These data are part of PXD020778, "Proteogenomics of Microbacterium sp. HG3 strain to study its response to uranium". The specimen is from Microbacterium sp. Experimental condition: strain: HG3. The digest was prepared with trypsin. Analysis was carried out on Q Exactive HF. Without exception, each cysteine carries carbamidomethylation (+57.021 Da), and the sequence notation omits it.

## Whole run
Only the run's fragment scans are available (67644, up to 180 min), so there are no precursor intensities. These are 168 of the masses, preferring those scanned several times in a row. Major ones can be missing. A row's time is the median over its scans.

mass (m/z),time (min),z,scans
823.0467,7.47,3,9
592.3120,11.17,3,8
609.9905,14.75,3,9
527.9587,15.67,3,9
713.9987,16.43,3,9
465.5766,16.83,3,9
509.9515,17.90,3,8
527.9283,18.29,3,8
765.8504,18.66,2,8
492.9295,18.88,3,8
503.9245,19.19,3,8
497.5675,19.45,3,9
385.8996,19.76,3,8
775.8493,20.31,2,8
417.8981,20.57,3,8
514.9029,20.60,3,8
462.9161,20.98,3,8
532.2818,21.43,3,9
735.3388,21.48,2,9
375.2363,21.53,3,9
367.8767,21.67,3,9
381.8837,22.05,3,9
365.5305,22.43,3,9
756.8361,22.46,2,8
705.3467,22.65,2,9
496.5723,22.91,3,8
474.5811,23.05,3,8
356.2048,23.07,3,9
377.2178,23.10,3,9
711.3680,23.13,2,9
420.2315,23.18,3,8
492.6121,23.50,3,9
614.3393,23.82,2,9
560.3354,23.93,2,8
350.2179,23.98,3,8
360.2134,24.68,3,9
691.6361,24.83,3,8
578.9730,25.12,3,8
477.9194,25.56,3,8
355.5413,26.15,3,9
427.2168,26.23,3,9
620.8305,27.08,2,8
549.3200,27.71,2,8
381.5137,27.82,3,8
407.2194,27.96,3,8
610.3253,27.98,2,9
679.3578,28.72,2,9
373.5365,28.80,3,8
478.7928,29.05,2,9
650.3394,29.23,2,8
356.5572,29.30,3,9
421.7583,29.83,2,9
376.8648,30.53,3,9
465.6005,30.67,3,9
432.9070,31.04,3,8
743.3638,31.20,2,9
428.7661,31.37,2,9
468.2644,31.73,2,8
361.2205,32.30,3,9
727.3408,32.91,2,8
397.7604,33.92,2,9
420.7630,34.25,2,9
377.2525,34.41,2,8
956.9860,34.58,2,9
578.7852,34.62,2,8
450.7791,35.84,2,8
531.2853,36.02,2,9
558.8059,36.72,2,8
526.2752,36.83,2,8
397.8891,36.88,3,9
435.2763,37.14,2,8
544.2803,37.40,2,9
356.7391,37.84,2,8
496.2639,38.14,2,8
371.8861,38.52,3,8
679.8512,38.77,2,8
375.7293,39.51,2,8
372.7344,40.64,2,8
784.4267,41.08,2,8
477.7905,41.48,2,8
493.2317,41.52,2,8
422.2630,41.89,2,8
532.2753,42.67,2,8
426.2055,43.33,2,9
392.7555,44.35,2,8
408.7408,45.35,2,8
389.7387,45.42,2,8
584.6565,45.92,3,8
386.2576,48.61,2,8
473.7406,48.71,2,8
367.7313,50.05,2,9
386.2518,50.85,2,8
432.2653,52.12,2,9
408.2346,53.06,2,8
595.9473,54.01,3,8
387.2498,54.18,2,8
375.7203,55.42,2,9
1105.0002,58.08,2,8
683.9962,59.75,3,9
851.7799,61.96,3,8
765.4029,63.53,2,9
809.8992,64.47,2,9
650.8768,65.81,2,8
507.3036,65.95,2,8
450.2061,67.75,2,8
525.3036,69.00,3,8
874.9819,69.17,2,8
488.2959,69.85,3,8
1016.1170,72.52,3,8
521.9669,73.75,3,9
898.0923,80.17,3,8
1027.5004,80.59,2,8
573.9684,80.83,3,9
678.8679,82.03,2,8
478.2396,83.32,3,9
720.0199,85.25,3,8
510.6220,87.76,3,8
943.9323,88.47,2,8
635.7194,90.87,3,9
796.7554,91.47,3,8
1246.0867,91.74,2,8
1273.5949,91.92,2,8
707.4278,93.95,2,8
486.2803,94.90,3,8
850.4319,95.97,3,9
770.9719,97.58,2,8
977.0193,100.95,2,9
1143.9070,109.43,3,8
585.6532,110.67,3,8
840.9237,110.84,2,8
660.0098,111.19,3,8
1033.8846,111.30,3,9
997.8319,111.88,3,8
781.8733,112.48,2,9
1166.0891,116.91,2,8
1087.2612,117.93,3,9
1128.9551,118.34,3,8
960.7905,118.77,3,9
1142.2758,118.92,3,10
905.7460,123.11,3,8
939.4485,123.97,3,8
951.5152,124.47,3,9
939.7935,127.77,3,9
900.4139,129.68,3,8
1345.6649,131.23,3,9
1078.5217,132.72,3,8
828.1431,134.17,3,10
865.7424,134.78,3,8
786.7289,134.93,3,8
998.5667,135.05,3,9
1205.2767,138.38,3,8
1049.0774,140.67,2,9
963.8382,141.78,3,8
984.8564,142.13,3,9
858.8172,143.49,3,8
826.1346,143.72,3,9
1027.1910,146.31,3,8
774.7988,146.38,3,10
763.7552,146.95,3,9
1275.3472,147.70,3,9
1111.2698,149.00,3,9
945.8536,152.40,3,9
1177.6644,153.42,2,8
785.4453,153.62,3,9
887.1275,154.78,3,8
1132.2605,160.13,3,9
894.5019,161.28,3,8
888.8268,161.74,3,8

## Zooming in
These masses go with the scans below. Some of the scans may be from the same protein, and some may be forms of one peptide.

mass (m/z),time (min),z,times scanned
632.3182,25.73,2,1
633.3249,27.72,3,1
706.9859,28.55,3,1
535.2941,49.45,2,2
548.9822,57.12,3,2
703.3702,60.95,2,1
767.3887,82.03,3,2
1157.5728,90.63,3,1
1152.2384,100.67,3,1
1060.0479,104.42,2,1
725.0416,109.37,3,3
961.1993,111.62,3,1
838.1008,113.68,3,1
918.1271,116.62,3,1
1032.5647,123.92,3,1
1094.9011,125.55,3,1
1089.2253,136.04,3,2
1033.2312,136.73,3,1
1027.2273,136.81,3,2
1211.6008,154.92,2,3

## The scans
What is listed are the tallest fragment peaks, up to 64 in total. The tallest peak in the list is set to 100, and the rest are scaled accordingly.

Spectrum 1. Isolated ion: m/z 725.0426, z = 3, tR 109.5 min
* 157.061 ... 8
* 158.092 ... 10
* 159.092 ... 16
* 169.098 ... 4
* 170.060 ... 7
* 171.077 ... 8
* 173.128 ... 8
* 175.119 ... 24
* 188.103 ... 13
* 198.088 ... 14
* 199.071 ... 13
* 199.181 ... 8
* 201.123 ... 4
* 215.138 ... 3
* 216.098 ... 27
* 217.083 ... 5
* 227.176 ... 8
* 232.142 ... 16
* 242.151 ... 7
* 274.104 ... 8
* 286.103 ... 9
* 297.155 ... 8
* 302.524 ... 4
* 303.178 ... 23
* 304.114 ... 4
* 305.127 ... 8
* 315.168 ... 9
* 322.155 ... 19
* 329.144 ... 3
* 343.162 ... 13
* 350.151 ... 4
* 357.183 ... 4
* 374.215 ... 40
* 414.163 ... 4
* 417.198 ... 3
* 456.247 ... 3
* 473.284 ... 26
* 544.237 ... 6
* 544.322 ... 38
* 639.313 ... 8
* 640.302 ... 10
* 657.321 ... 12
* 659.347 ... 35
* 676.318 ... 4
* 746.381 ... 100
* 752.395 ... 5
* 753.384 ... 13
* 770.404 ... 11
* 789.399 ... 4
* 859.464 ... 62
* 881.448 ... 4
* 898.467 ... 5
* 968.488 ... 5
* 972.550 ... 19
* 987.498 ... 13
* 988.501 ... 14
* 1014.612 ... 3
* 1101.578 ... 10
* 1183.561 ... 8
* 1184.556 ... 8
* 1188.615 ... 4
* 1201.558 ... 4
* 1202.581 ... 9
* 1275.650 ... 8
Sequence: NTVNDLLQSSEIISDAVAAGR
Match confidence: secure, 99%
Assigned peaks:
158.09,y1-NH3
173.13,internal TV-CO
175.12,y1
188.10,a2
198.09,b2-H2O
199.07,b2-NH3
199.18,internal LL-CO
201.12,internal TV
216.10,b2
217.08,internal SE
227.18,internal LL
232.14,y2
242.15,internal LQ
274.10,internal SDA
286.10,internal SSE-H2O
297.16,b3-H2O
303.18,y3
304.11,internal SSE
315.17,b3
329.14,internal VND
343.16,internal NDL
374.22,y4
417.20,internal SSEI
456.25,internal NDLL
473.28,y5
544.24,b5
544.32,y6
639.31,b6-H2O
657.32,b6
659.35,y7
746.38,y8
752.40,b7-H2O
753.38,b7-NH3
770.40,b7
859.46,y9
898.47,b8
972.55,y10
1183.56,b11-H2O
1184.56,b11-H2O isotope
1188.62,y12
1275.65,y13

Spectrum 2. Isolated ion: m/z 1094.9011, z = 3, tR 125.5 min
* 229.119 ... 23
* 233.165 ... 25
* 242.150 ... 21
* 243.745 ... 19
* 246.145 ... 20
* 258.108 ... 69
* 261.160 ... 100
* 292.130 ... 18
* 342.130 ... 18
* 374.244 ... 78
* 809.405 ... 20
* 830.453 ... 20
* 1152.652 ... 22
Sequence: FILLDDIAKPTVLQAPDESLM(ox)FAAYQEVGA at M+1
Match confidence: uncertain, 60%
Competing matches: anything else - uncertain, 40%
Assigned peaks:
229.12,internal LD
233.17,a2
242.15,internal LQ
246.15,y3
258.11,internal QE
261.16,b2
292.13,internal YQ
342.13,internal PDE
374.24,b3
830.45,b7

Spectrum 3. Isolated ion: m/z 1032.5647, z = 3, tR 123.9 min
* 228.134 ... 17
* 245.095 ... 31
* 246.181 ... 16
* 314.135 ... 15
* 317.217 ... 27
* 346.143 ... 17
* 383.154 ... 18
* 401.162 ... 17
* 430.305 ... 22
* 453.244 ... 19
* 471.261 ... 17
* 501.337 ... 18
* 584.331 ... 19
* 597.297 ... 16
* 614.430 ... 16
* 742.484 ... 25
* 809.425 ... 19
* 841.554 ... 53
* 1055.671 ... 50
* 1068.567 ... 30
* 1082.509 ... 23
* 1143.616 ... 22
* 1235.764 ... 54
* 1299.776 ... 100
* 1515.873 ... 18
Sequence: LANTAIQNLEPSESLTNPM(ox)TLVQIALAVK
Match confidence: probable, 90%
Source protein: Transcriptional regulator (MLI01_27080, A0A4Y4BD37, Microbacterium maritypicum)
Assigned peaks:
228.13,internal NL
245.10,internal PM(ox)
246.18,y2
314.14,internal EPS
317.22,y3
346.14,internal PM(ox)T
430.31,y4
453.24,b5-H2O
471.26,b5
501.34,y5
584.33,b6
614.43,y6
742.48,y7
809.43,b8-NH3
841.55,y8
1055.67,y10
1068.57,b10
1299.78,y12

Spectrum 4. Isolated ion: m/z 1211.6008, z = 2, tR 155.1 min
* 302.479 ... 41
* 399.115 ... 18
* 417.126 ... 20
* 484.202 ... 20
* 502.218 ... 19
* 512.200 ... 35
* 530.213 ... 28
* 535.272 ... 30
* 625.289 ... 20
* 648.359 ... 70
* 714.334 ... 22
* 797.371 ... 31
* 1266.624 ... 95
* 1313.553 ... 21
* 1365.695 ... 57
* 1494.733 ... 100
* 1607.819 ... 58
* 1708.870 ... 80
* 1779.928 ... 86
Sequence: EGDDLLATLEVSMTDAILGTETK
Match confidence: probable, 90%
Assigned peaks:
399.12,b4-H2O
417.13,b4
502.22,a5
512.20,b5-H2O
530.21,b5
535.27,y5
625.29,b6-H2O
648.36,y6
714.33,b7
797.37,b8-H2O
1266.62,y12
1365.70,y13
1494.73,y14
1607.82,y15
1708.87,y16
1779.93,y17

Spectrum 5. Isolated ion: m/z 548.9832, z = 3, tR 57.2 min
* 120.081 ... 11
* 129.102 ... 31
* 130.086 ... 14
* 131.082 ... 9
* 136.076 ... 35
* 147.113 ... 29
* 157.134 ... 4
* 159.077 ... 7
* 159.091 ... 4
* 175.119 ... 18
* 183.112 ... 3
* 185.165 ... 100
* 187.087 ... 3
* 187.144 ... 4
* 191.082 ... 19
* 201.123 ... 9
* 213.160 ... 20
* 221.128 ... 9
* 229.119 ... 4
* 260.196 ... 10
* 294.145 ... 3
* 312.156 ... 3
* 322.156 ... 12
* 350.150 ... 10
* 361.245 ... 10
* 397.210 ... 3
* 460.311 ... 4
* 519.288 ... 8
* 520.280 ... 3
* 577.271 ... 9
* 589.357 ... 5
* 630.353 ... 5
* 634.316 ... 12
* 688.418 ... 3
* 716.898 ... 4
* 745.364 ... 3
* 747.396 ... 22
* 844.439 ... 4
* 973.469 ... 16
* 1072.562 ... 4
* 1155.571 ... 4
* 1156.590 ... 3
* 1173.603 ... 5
Sequence: LVTFGRDPAVEVTIK
Match confidence: secure, 99%
Assigned peaks:
120.08,F immonium
129.10,y1-H2O
130.09,y1-NH3
147.11,y1
183.11,internal VT-H2O
185.17,a2
201.12,internal VT
213.16,b2
229.12,internal VE
260.20,y2
361.25,y3
397.21,internal PAVE
460.31,y4
520.28,b10-NH3^2+
589.36,y5
688.42,y6
716.90,y13^2+

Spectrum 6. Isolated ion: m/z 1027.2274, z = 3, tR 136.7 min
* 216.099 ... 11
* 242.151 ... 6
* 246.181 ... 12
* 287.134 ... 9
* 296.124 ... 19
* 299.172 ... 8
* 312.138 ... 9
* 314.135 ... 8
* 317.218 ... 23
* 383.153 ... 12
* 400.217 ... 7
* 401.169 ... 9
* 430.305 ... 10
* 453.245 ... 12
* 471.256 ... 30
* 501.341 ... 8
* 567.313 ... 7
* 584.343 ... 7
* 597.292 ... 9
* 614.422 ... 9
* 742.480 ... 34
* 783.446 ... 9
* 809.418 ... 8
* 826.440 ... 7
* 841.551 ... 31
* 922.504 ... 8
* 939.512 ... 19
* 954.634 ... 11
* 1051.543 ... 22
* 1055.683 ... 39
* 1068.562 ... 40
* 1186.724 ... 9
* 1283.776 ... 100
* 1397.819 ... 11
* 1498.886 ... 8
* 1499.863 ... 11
Against scan 3, the neutral mass is about 16.01 Da lighter. Shared peaks include that scan's y2, y3, y4, y5, y6, y7, y8 and y10. Moved by the same mass: that scan's y12 to 1283.78.
Sequence: LANTAIQNLEPSESLTNPMTLVQIALAVK
Match confidence: secure, 99%
Source protein: Transcriptional regulator (MLI01_27080, A0A4Y4BD37, Microbacterium maritypicum)
Assigned peaks:
216.10,internal NT
242.15,internal IQ
246.18,y2
287.13,internal ANT
296.12,internal EPS-H2O
299.17,b3
314.14,internal EPS
317.22,y3
400.22,b4
401.17,internal PSES
430.31,y4
453.25,b5-H2O
471.26,b5
501.34,y5
567.31,b6-NH3
584.34,b6
614.42,y6
742.48,y7
809.42,b8-NH3
826.44,b8
841.55,y8
922.50,b9-NH3
954.63,y9
1051.54,b10-NH3
1055.68,y10
1068.56,b10
1186.72,y11
1283.78,y12
1397.82,y13

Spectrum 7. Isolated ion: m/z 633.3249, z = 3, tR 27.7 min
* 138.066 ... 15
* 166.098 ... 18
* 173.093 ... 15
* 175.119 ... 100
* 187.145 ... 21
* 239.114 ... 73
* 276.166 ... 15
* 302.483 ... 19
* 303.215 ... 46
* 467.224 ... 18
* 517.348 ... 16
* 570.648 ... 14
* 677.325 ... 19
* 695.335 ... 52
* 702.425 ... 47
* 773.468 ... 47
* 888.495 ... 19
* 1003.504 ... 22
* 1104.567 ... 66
Sequence: HTIDVEVTDDAGQKITR
Match confidence: secure, 99%
Assigned peaks:
175.12,y1
239.11,b2
276.17,y2
467.22,b4
517.35,y4
677.33,b6-H2O
695.34,b6
702.43,y6
773.47,y7
888.50,y8
1003.50,y9
1104.57,y10

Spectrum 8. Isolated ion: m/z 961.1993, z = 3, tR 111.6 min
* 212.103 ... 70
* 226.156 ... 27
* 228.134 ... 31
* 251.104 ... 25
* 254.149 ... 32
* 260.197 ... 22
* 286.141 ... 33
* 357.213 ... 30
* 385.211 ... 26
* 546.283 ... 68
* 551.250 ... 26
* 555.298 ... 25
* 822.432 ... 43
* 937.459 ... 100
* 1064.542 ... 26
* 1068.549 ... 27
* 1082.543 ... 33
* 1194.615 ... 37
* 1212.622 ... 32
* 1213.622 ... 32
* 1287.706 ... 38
Sequence: unidentified

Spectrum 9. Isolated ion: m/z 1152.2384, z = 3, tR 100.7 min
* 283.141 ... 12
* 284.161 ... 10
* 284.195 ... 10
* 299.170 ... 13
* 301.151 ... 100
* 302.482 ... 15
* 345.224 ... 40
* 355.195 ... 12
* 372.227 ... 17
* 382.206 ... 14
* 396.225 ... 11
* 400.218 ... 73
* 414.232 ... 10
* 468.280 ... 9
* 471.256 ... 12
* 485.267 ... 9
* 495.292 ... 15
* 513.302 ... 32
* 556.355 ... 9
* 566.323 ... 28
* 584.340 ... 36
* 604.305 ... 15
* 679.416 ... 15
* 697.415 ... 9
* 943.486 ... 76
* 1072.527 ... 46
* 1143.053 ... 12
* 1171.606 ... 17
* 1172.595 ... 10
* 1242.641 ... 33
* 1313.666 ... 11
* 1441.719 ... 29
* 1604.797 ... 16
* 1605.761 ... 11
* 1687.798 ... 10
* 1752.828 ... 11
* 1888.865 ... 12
Sequence: TGAAVIALMEVDPANIHM(ox)YGAAAVEPLEGSDAVR
Match confidence: favoured, 70%
Competing matches: TGAAVIALM(ox)EVDPANIHMYGAAAVEPLEGSDAVR - outside chance, 20%
Assigned peaks for the first candidate:
283.14,b4-H2O
284.20,internal AVI
299.17,internal ANI
301.15,b4
345.22,y3
372.23,a5
382.21,b5-H2O
396.23,internal PANI
400.22,b5
495.29,b6-H2O
513.30,b6
566.32,b7-H2O
584.34,b7
604.31,y6
679.42,b8-H2O
697.42,b8
943.49,y9
1072.53,y10
1171.61,b12
1242.64,y12
1313.67,y13
1441.72,y15
1604.80,y16
1888.87,y18

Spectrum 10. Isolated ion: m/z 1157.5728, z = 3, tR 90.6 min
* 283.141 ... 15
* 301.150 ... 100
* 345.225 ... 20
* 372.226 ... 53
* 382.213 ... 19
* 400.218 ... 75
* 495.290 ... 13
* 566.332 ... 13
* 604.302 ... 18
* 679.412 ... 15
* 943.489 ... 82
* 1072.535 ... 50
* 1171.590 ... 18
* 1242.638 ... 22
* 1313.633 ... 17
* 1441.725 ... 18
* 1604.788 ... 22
Sequence: TGAAVIALM(ox)EVDPANIHM(ox)YGAAAVEPLEGSDAVR
Match confidence: probable, 90%
Assigned peaks:
283.14,b4-H2O
301.15,b4
345.23,y3
372.23,a5
382.21,b5-H2O
400.22,b5
495.29,b6-H2O
566.33,b7-H2O
604.30,y6
679.41,b8-H2O
943.49,y9
1072.54,y10
1171.59,y11
1242.64,y12
1441.73,y15
1604.79,y16

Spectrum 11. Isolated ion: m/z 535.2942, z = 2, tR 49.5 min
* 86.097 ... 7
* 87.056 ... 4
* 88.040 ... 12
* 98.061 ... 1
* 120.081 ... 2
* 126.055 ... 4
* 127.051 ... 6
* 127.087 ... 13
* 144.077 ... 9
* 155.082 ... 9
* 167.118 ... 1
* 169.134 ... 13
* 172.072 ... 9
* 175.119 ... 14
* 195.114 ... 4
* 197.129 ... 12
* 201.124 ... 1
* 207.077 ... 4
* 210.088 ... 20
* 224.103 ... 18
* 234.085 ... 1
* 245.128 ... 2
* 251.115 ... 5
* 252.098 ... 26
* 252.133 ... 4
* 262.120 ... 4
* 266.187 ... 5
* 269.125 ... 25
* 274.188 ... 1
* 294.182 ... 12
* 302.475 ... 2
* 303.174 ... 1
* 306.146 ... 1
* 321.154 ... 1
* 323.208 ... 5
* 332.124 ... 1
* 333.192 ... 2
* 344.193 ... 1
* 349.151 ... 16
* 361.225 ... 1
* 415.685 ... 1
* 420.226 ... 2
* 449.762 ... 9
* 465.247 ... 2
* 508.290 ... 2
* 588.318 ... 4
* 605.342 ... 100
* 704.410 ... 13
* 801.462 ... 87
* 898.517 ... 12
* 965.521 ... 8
Sequence: NGPPVPFSVR
Match confidence: secure, 99%
Assigned peaks:
87.06,a1
120.08,F immonium
127.09,internal GP-CO
144.08,a2
155.08,internal GP
167.12,internal PP-CO
169.13,internal PV-CO
172.07,b2
175.12,y1
195.11,internal PP
197.13,internal PV
245.13,internal PF
251.12,b3-H2O
252.10,b3-NH3
252.13,internal GPP
269.13,b3
274.19,y2
294.18,internal PPV
303.17,y5^2+
344.19,y3-NH3
349.15,b4-NH3
449.76,y8^2+
465.25,b5
508.29,y4
588.32,y5-NH3
605.34,y5
704.41,y6
801.46,y7
898.52,y8

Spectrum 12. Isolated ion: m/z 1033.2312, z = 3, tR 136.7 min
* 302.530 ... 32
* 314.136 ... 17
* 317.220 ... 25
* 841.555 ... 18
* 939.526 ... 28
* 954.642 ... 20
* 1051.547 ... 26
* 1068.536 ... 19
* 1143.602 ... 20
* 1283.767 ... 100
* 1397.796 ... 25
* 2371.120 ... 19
Sequence: LANTAIQNLEP(ox)SESLTNPMTLVQIALAVK at M+2
Match confidence: uncertain, 40%
Competing matches: LANTAIQNLEPSESLTNPM(ox)TLVQIALAVK at M+2 - outside chance, 20%; anything else - uncertain, 40%
Source protein: Transcriptional regulator (MLI01_27080, A0A4Y4BD37, Microbacterium maritypicum), if the peptide is right
Assigned peaks for the first candidate:
317.22,y3
841.56,y8
939.53,b9
954.64,y9
1051.55,b10-NH3
1283.77,y12
1397.80,y13

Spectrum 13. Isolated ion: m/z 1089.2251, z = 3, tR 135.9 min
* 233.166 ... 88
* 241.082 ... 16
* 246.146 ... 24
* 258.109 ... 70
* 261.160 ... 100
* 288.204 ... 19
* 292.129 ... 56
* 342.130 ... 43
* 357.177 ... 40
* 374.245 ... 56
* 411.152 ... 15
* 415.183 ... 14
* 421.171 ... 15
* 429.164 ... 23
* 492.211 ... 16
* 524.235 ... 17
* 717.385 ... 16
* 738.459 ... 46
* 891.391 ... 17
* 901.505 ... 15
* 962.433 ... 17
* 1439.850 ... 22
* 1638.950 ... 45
Sequence: FILLDDIAKPTVLQAPDESLMFAAYQEVGA
Match confidence: uncertain, 60%
Competing matches: anything else - uncertain, 40%
Assigned peaks:
233.17,a2
246.15,y3
258.11,internal QE
261.16,b2
292.13,internal YQ
342.13,internal PDE
357.18,y4-H2O
374.25,b3
415.18,internal DDIA
421.17,internal YQE
429.16,internal PDES
492.21,internal AYQE
717.39,b6
901.51,b8
1439.85,b13
1638.95,b15

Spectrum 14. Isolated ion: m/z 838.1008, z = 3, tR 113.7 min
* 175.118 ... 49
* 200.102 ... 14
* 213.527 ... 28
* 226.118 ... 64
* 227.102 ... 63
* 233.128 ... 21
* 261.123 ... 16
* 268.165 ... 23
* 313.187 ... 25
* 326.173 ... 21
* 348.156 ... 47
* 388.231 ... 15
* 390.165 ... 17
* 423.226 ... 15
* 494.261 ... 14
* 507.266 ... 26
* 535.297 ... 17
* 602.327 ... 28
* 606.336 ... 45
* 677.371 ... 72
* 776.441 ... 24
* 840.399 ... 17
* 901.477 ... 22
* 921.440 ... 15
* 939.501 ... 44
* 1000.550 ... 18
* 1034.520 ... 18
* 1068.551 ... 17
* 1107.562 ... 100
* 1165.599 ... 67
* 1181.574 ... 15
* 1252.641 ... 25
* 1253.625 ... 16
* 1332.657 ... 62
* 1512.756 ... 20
Sequence: LAQIVDGFGVPYSPEYVAAFVNR
Match confidence: secure, 99%
Assigned peaks:
175.12,y1
227.10,internal PE
233.13,internal PY-CO
261.12,internal PY
313.19,b3
348.16,internal PYS
388.23,y3
390.17,internal PEY
535.30,y4
606.34,y5
677.37,y6
776.44,y7
901.48,b9
939.50,y8
1000.55,b10
1068.55,y9
1165.60,y10
1252.64,y11
1512.76,y13
Apparently also in the isolation window: AQGGNPPDIAIFPQPGLFADFANR, 3+, precursor 838.42. Ions: b2 200.10, y4 507.27, y7 840.40, b10 921.44, b11 1034.52, y10 1107.56

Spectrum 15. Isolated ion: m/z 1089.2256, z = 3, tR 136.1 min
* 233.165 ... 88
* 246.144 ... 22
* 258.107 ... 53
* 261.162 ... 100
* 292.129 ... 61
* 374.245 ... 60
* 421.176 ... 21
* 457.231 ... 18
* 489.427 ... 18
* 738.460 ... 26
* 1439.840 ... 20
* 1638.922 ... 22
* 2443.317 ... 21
Sequence: FILLDDIAKPTVLQAPDESLMFAAYQEVGA
Match confidence: uncertain, 60%
Competing matches: anything else - uncertain, 40%
Assigned peaks:
233.17,a2
246.14,y3
258.11,internal QE
261.16,b2
292.13,internal YQ
374.25,b3
457.23,internal LLDD
1439.84,b13
1638.92,b15

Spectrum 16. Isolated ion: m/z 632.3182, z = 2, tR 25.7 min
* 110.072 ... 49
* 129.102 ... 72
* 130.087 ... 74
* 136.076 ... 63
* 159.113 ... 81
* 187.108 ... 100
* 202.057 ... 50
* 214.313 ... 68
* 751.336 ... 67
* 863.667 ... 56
Sequence: SVLNVQEM(ox)TAR
Match confidence: uncertain, 60%
Competing matches: anything else - uncertain, 40%
Source protein: Rhamnose isomerase (NS220_03215, A0A147F099, Microbacterium testaceum), if the peptide is right
Assigned peaks:
159.11,a2
187.11,b2
751.34,y6

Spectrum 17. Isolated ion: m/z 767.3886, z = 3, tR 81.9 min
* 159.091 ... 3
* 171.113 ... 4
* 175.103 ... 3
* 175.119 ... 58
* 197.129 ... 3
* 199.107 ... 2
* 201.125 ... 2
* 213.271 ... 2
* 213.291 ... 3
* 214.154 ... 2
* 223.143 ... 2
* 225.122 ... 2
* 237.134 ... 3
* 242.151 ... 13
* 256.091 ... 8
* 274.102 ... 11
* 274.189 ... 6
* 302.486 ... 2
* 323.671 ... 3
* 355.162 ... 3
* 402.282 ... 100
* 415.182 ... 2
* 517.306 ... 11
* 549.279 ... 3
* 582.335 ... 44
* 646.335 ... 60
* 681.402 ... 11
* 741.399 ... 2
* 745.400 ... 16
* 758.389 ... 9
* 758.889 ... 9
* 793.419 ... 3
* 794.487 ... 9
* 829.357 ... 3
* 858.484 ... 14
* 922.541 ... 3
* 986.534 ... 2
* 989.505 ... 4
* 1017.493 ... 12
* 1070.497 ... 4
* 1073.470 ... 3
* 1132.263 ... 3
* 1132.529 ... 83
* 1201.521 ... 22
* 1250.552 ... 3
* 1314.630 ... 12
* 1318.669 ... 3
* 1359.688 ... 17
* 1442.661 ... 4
Sequence: DGTVWVHDYQLQLVPQM(ox)VR
Match confidence: secure, 99%
Assigned peaks:
159.09,W immonium
175.12,y1
256.09,b3-H2O
274.10,b3
274.19,y2
323.67,y5^2+
355.16,b4-H2O
549.28,y4
582.34,y5-CH4SO
646.34,y5
681.40,y6-CH4SO
745.40,y6
794.49,y7-CH4SO
858.48,y7
922.54,y8-CH4SO
986.53,y8
1073.47,b9
1201.52,b10
1314.63,b11
1442.66,b12

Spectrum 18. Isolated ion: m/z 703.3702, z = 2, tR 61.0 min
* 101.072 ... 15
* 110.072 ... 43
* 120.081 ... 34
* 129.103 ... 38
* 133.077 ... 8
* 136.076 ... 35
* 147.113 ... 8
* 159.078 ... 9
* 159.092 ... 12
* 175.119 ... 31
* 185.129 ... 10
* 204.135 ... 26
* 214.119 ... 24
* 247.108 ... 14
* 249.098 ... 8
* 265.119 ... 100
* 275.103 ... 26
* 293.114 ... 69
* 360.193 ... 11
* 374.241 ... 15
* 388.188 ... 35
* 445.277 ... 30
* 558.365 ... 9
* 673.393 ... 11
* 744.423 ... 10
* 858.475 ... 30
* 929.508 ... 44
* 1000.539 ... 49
Sequence: EYLAANADIAGLGK
Match confidence: secure, 99%
Assigned peaks:
129.10,y1-H2O
136.08,Y immonium
147.11,y1
185.13,internal LA
204.14,y2
265.12,a2
275.10,b2-H2O
293.11,b2
374.24,y4
388.19,b3-H2O
445.28,y5
558.37,y6
673.39,y7
744.42,y8
858.48,y9
929.51,y10
1000.54,y11

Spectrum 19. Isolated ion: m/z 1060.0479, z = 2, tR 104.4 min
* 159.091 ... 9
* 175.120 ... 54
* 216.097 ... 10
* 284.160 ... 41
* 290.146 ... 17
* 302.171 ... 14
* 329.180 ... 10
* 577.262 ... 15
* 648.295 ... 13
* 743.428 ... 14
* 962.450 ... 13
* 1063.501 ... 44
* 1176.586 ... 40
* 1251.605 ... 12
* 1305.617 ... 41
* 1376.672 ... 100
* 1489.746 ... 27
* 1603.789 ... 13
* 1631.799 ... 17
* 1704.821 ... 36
Sequence: STLITNIAELTTNVATADDR
Match confidence: secure, 99%
Assigned peaks:
175.12,y1
216.10,internal TN
284.16,b3-H2O
290.15,y2
302.17,b3
329.18,internal ITN
577.26,y5
648.30,y6
743.43,b7
962.45,y9
1063.50,y10
1176.59,y11
1305.62,y12
1376.67,y13
1489.75,y14
1603.79,y15
1704.82,y16

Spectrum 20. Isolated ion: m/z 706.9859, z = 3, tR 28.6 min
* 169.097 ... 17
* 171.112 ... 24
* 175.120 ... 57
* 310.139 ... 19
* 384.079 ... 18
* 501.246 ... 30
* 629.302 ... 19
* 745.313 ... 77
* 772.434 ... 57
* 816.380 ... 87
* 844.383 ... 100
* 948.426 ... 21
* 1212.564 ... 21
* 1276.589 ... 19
Sequence: TRADDEGVPTETM(ox)AQYYR
Match confidence: probable, 90%
Assigned peaks:
175.12,y1
501.25,y3
629.30,y4
745.31,b7
844.38,b8
948.43,y7

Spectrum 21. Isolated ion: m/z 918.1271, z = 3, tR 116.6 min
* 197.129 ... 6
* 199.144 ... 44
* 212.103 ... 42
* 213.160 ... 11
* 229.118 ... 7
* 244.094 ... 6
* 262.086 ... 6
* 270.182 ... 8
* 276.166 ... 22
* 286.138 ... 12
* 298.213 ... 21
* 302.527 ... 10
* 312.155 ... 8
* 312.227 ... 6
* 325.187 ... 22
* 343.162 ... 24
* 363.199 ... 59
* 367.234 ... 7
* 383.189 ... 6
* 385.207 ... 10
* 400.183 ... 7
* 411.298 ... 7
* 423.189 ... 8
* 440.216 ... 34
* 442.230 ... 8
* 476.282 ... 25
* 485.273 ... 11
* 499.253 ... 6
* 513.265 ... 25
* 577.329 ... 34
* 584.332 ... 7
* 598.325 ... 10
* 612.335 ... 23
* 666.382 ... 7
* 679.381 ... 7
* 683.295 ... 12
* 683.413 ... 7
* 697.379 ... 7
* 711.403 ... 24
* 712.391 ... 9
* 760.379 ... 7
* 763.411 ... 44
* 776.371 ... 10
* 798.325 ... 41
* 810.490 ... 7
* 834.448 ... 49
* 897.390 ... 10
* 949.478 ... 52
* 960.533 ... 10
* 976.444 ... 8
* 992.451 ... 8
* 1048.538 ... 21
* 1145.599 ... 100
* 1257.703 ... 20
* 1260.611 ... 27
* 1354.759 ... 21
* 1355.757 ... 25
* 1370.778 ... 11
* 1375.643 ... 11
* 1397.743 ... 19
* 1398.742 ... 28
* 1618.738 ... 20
Sequence: GGIDGIVVVPNLDQDDPVDAWTISTR
Match confidence: probable, 90%
Source protein: DUF3093 domain-containing protein (MLI01_19670, A0A4Y4B8P0, Microbacterium maritypicum)
Assigned peaks:
197.13,internal VP
199.14,internal VV
212.10,internal PN
213.16,internal IV
229.12,internal ID
244.09,internal DQ
270.18,internal GIV
276.17,y2
286.14,internal GID
298.21,internal VVV
312.16,internal DPV
312.23,internal IVV
325.19,internal PNL
343.16,b4
363.20,y3
383.19,internal PVDA
385.21,internal DGIV
400.18,b5
411.30,internal IVVV
440.22,internal PNLD
476.28,y4
485.27,a6
513.27,b6
577.33,y5
612.34,b7
683.30,internal PNLDQD
683.41,a8
711.40,b8
763.41,y6
834.45,y7
949.48,y8
1048.54,y9
1145.60,y10
1260.61,y11
1375.64,y12
1618.74,y14

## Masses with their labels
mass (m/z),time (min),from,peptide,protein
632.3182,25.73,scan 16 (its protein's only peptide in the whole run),SVLNVQEM(ox)TAR (uncertain),"Rhamnose isomerase (A0A147F099), if the peptide is right (rests on one peptide)"
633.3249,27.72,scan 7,HTIDVEVTDDAGQKITR,-
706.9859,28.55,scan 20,TRADDEGVPTETM(ox)AQYYR,-
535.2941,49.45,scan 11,NGPPVPFSVR,-
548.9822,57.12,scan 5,LVTFGRDPAVEVTIK,-
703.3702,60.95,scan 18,EYLAANADIAGLGK,-
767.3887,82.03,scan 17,DGTVWVHDYQLQLVPQM(ox)VR,-
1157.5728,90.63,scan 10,TGAAVIALM(ox)EVDPANIHM(ox)YGAAAVEPLEGSDAVR,-
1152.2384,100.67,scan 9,TGAAVIALMEVDPANIHM(ox)YGAAAVEPLEGSDAVR (site uncertain),-
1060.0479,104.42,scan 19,STLITNIAELTTNVATADDR,-
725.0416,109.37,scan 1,NTVNDLLQSSEIISDAVAAGR,-
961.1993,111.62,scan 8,unknown,-
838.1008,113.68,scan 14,LAQIVDGFGVPYSPEYVAAFVNR,-
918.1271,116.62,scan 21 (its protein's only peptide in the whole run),GGIDGIVVVPNLDQDDPVDAWTISTR,DUF3093 domain-containing protein (A0A4Y4B8P0) (rests on one peptide)
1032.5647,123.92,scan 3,LANTAIQNLEPSESLTNPM(ox)TLVQIALAVK,Transcriptional regulator (A0A4Y4BD37)
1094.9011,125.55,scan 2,FILLDDIAKPTVLQAPDESLM(ox)FAAYQEVGA at M+1 (uncertain),-
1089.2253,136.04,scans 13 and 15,FILLDDIAKPTVLQAPDESLMFAAYQEVGA (uncertain),-
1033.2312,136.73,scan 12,LANTAIQNLEP(ox)SESLTNPMTLVQIALAVK at M+2 (only a guess),"Transcriptional regulator (A0A4Y4BD37), if the peptide is right"
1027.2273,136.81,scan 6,LANTAIQNLEPSESLTNPMTLVQIALAVK,Transcriptional regulator (A0A4Y4BD37)
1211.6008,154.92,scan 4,EGDDLLATLEVSMTDAILGTETK,-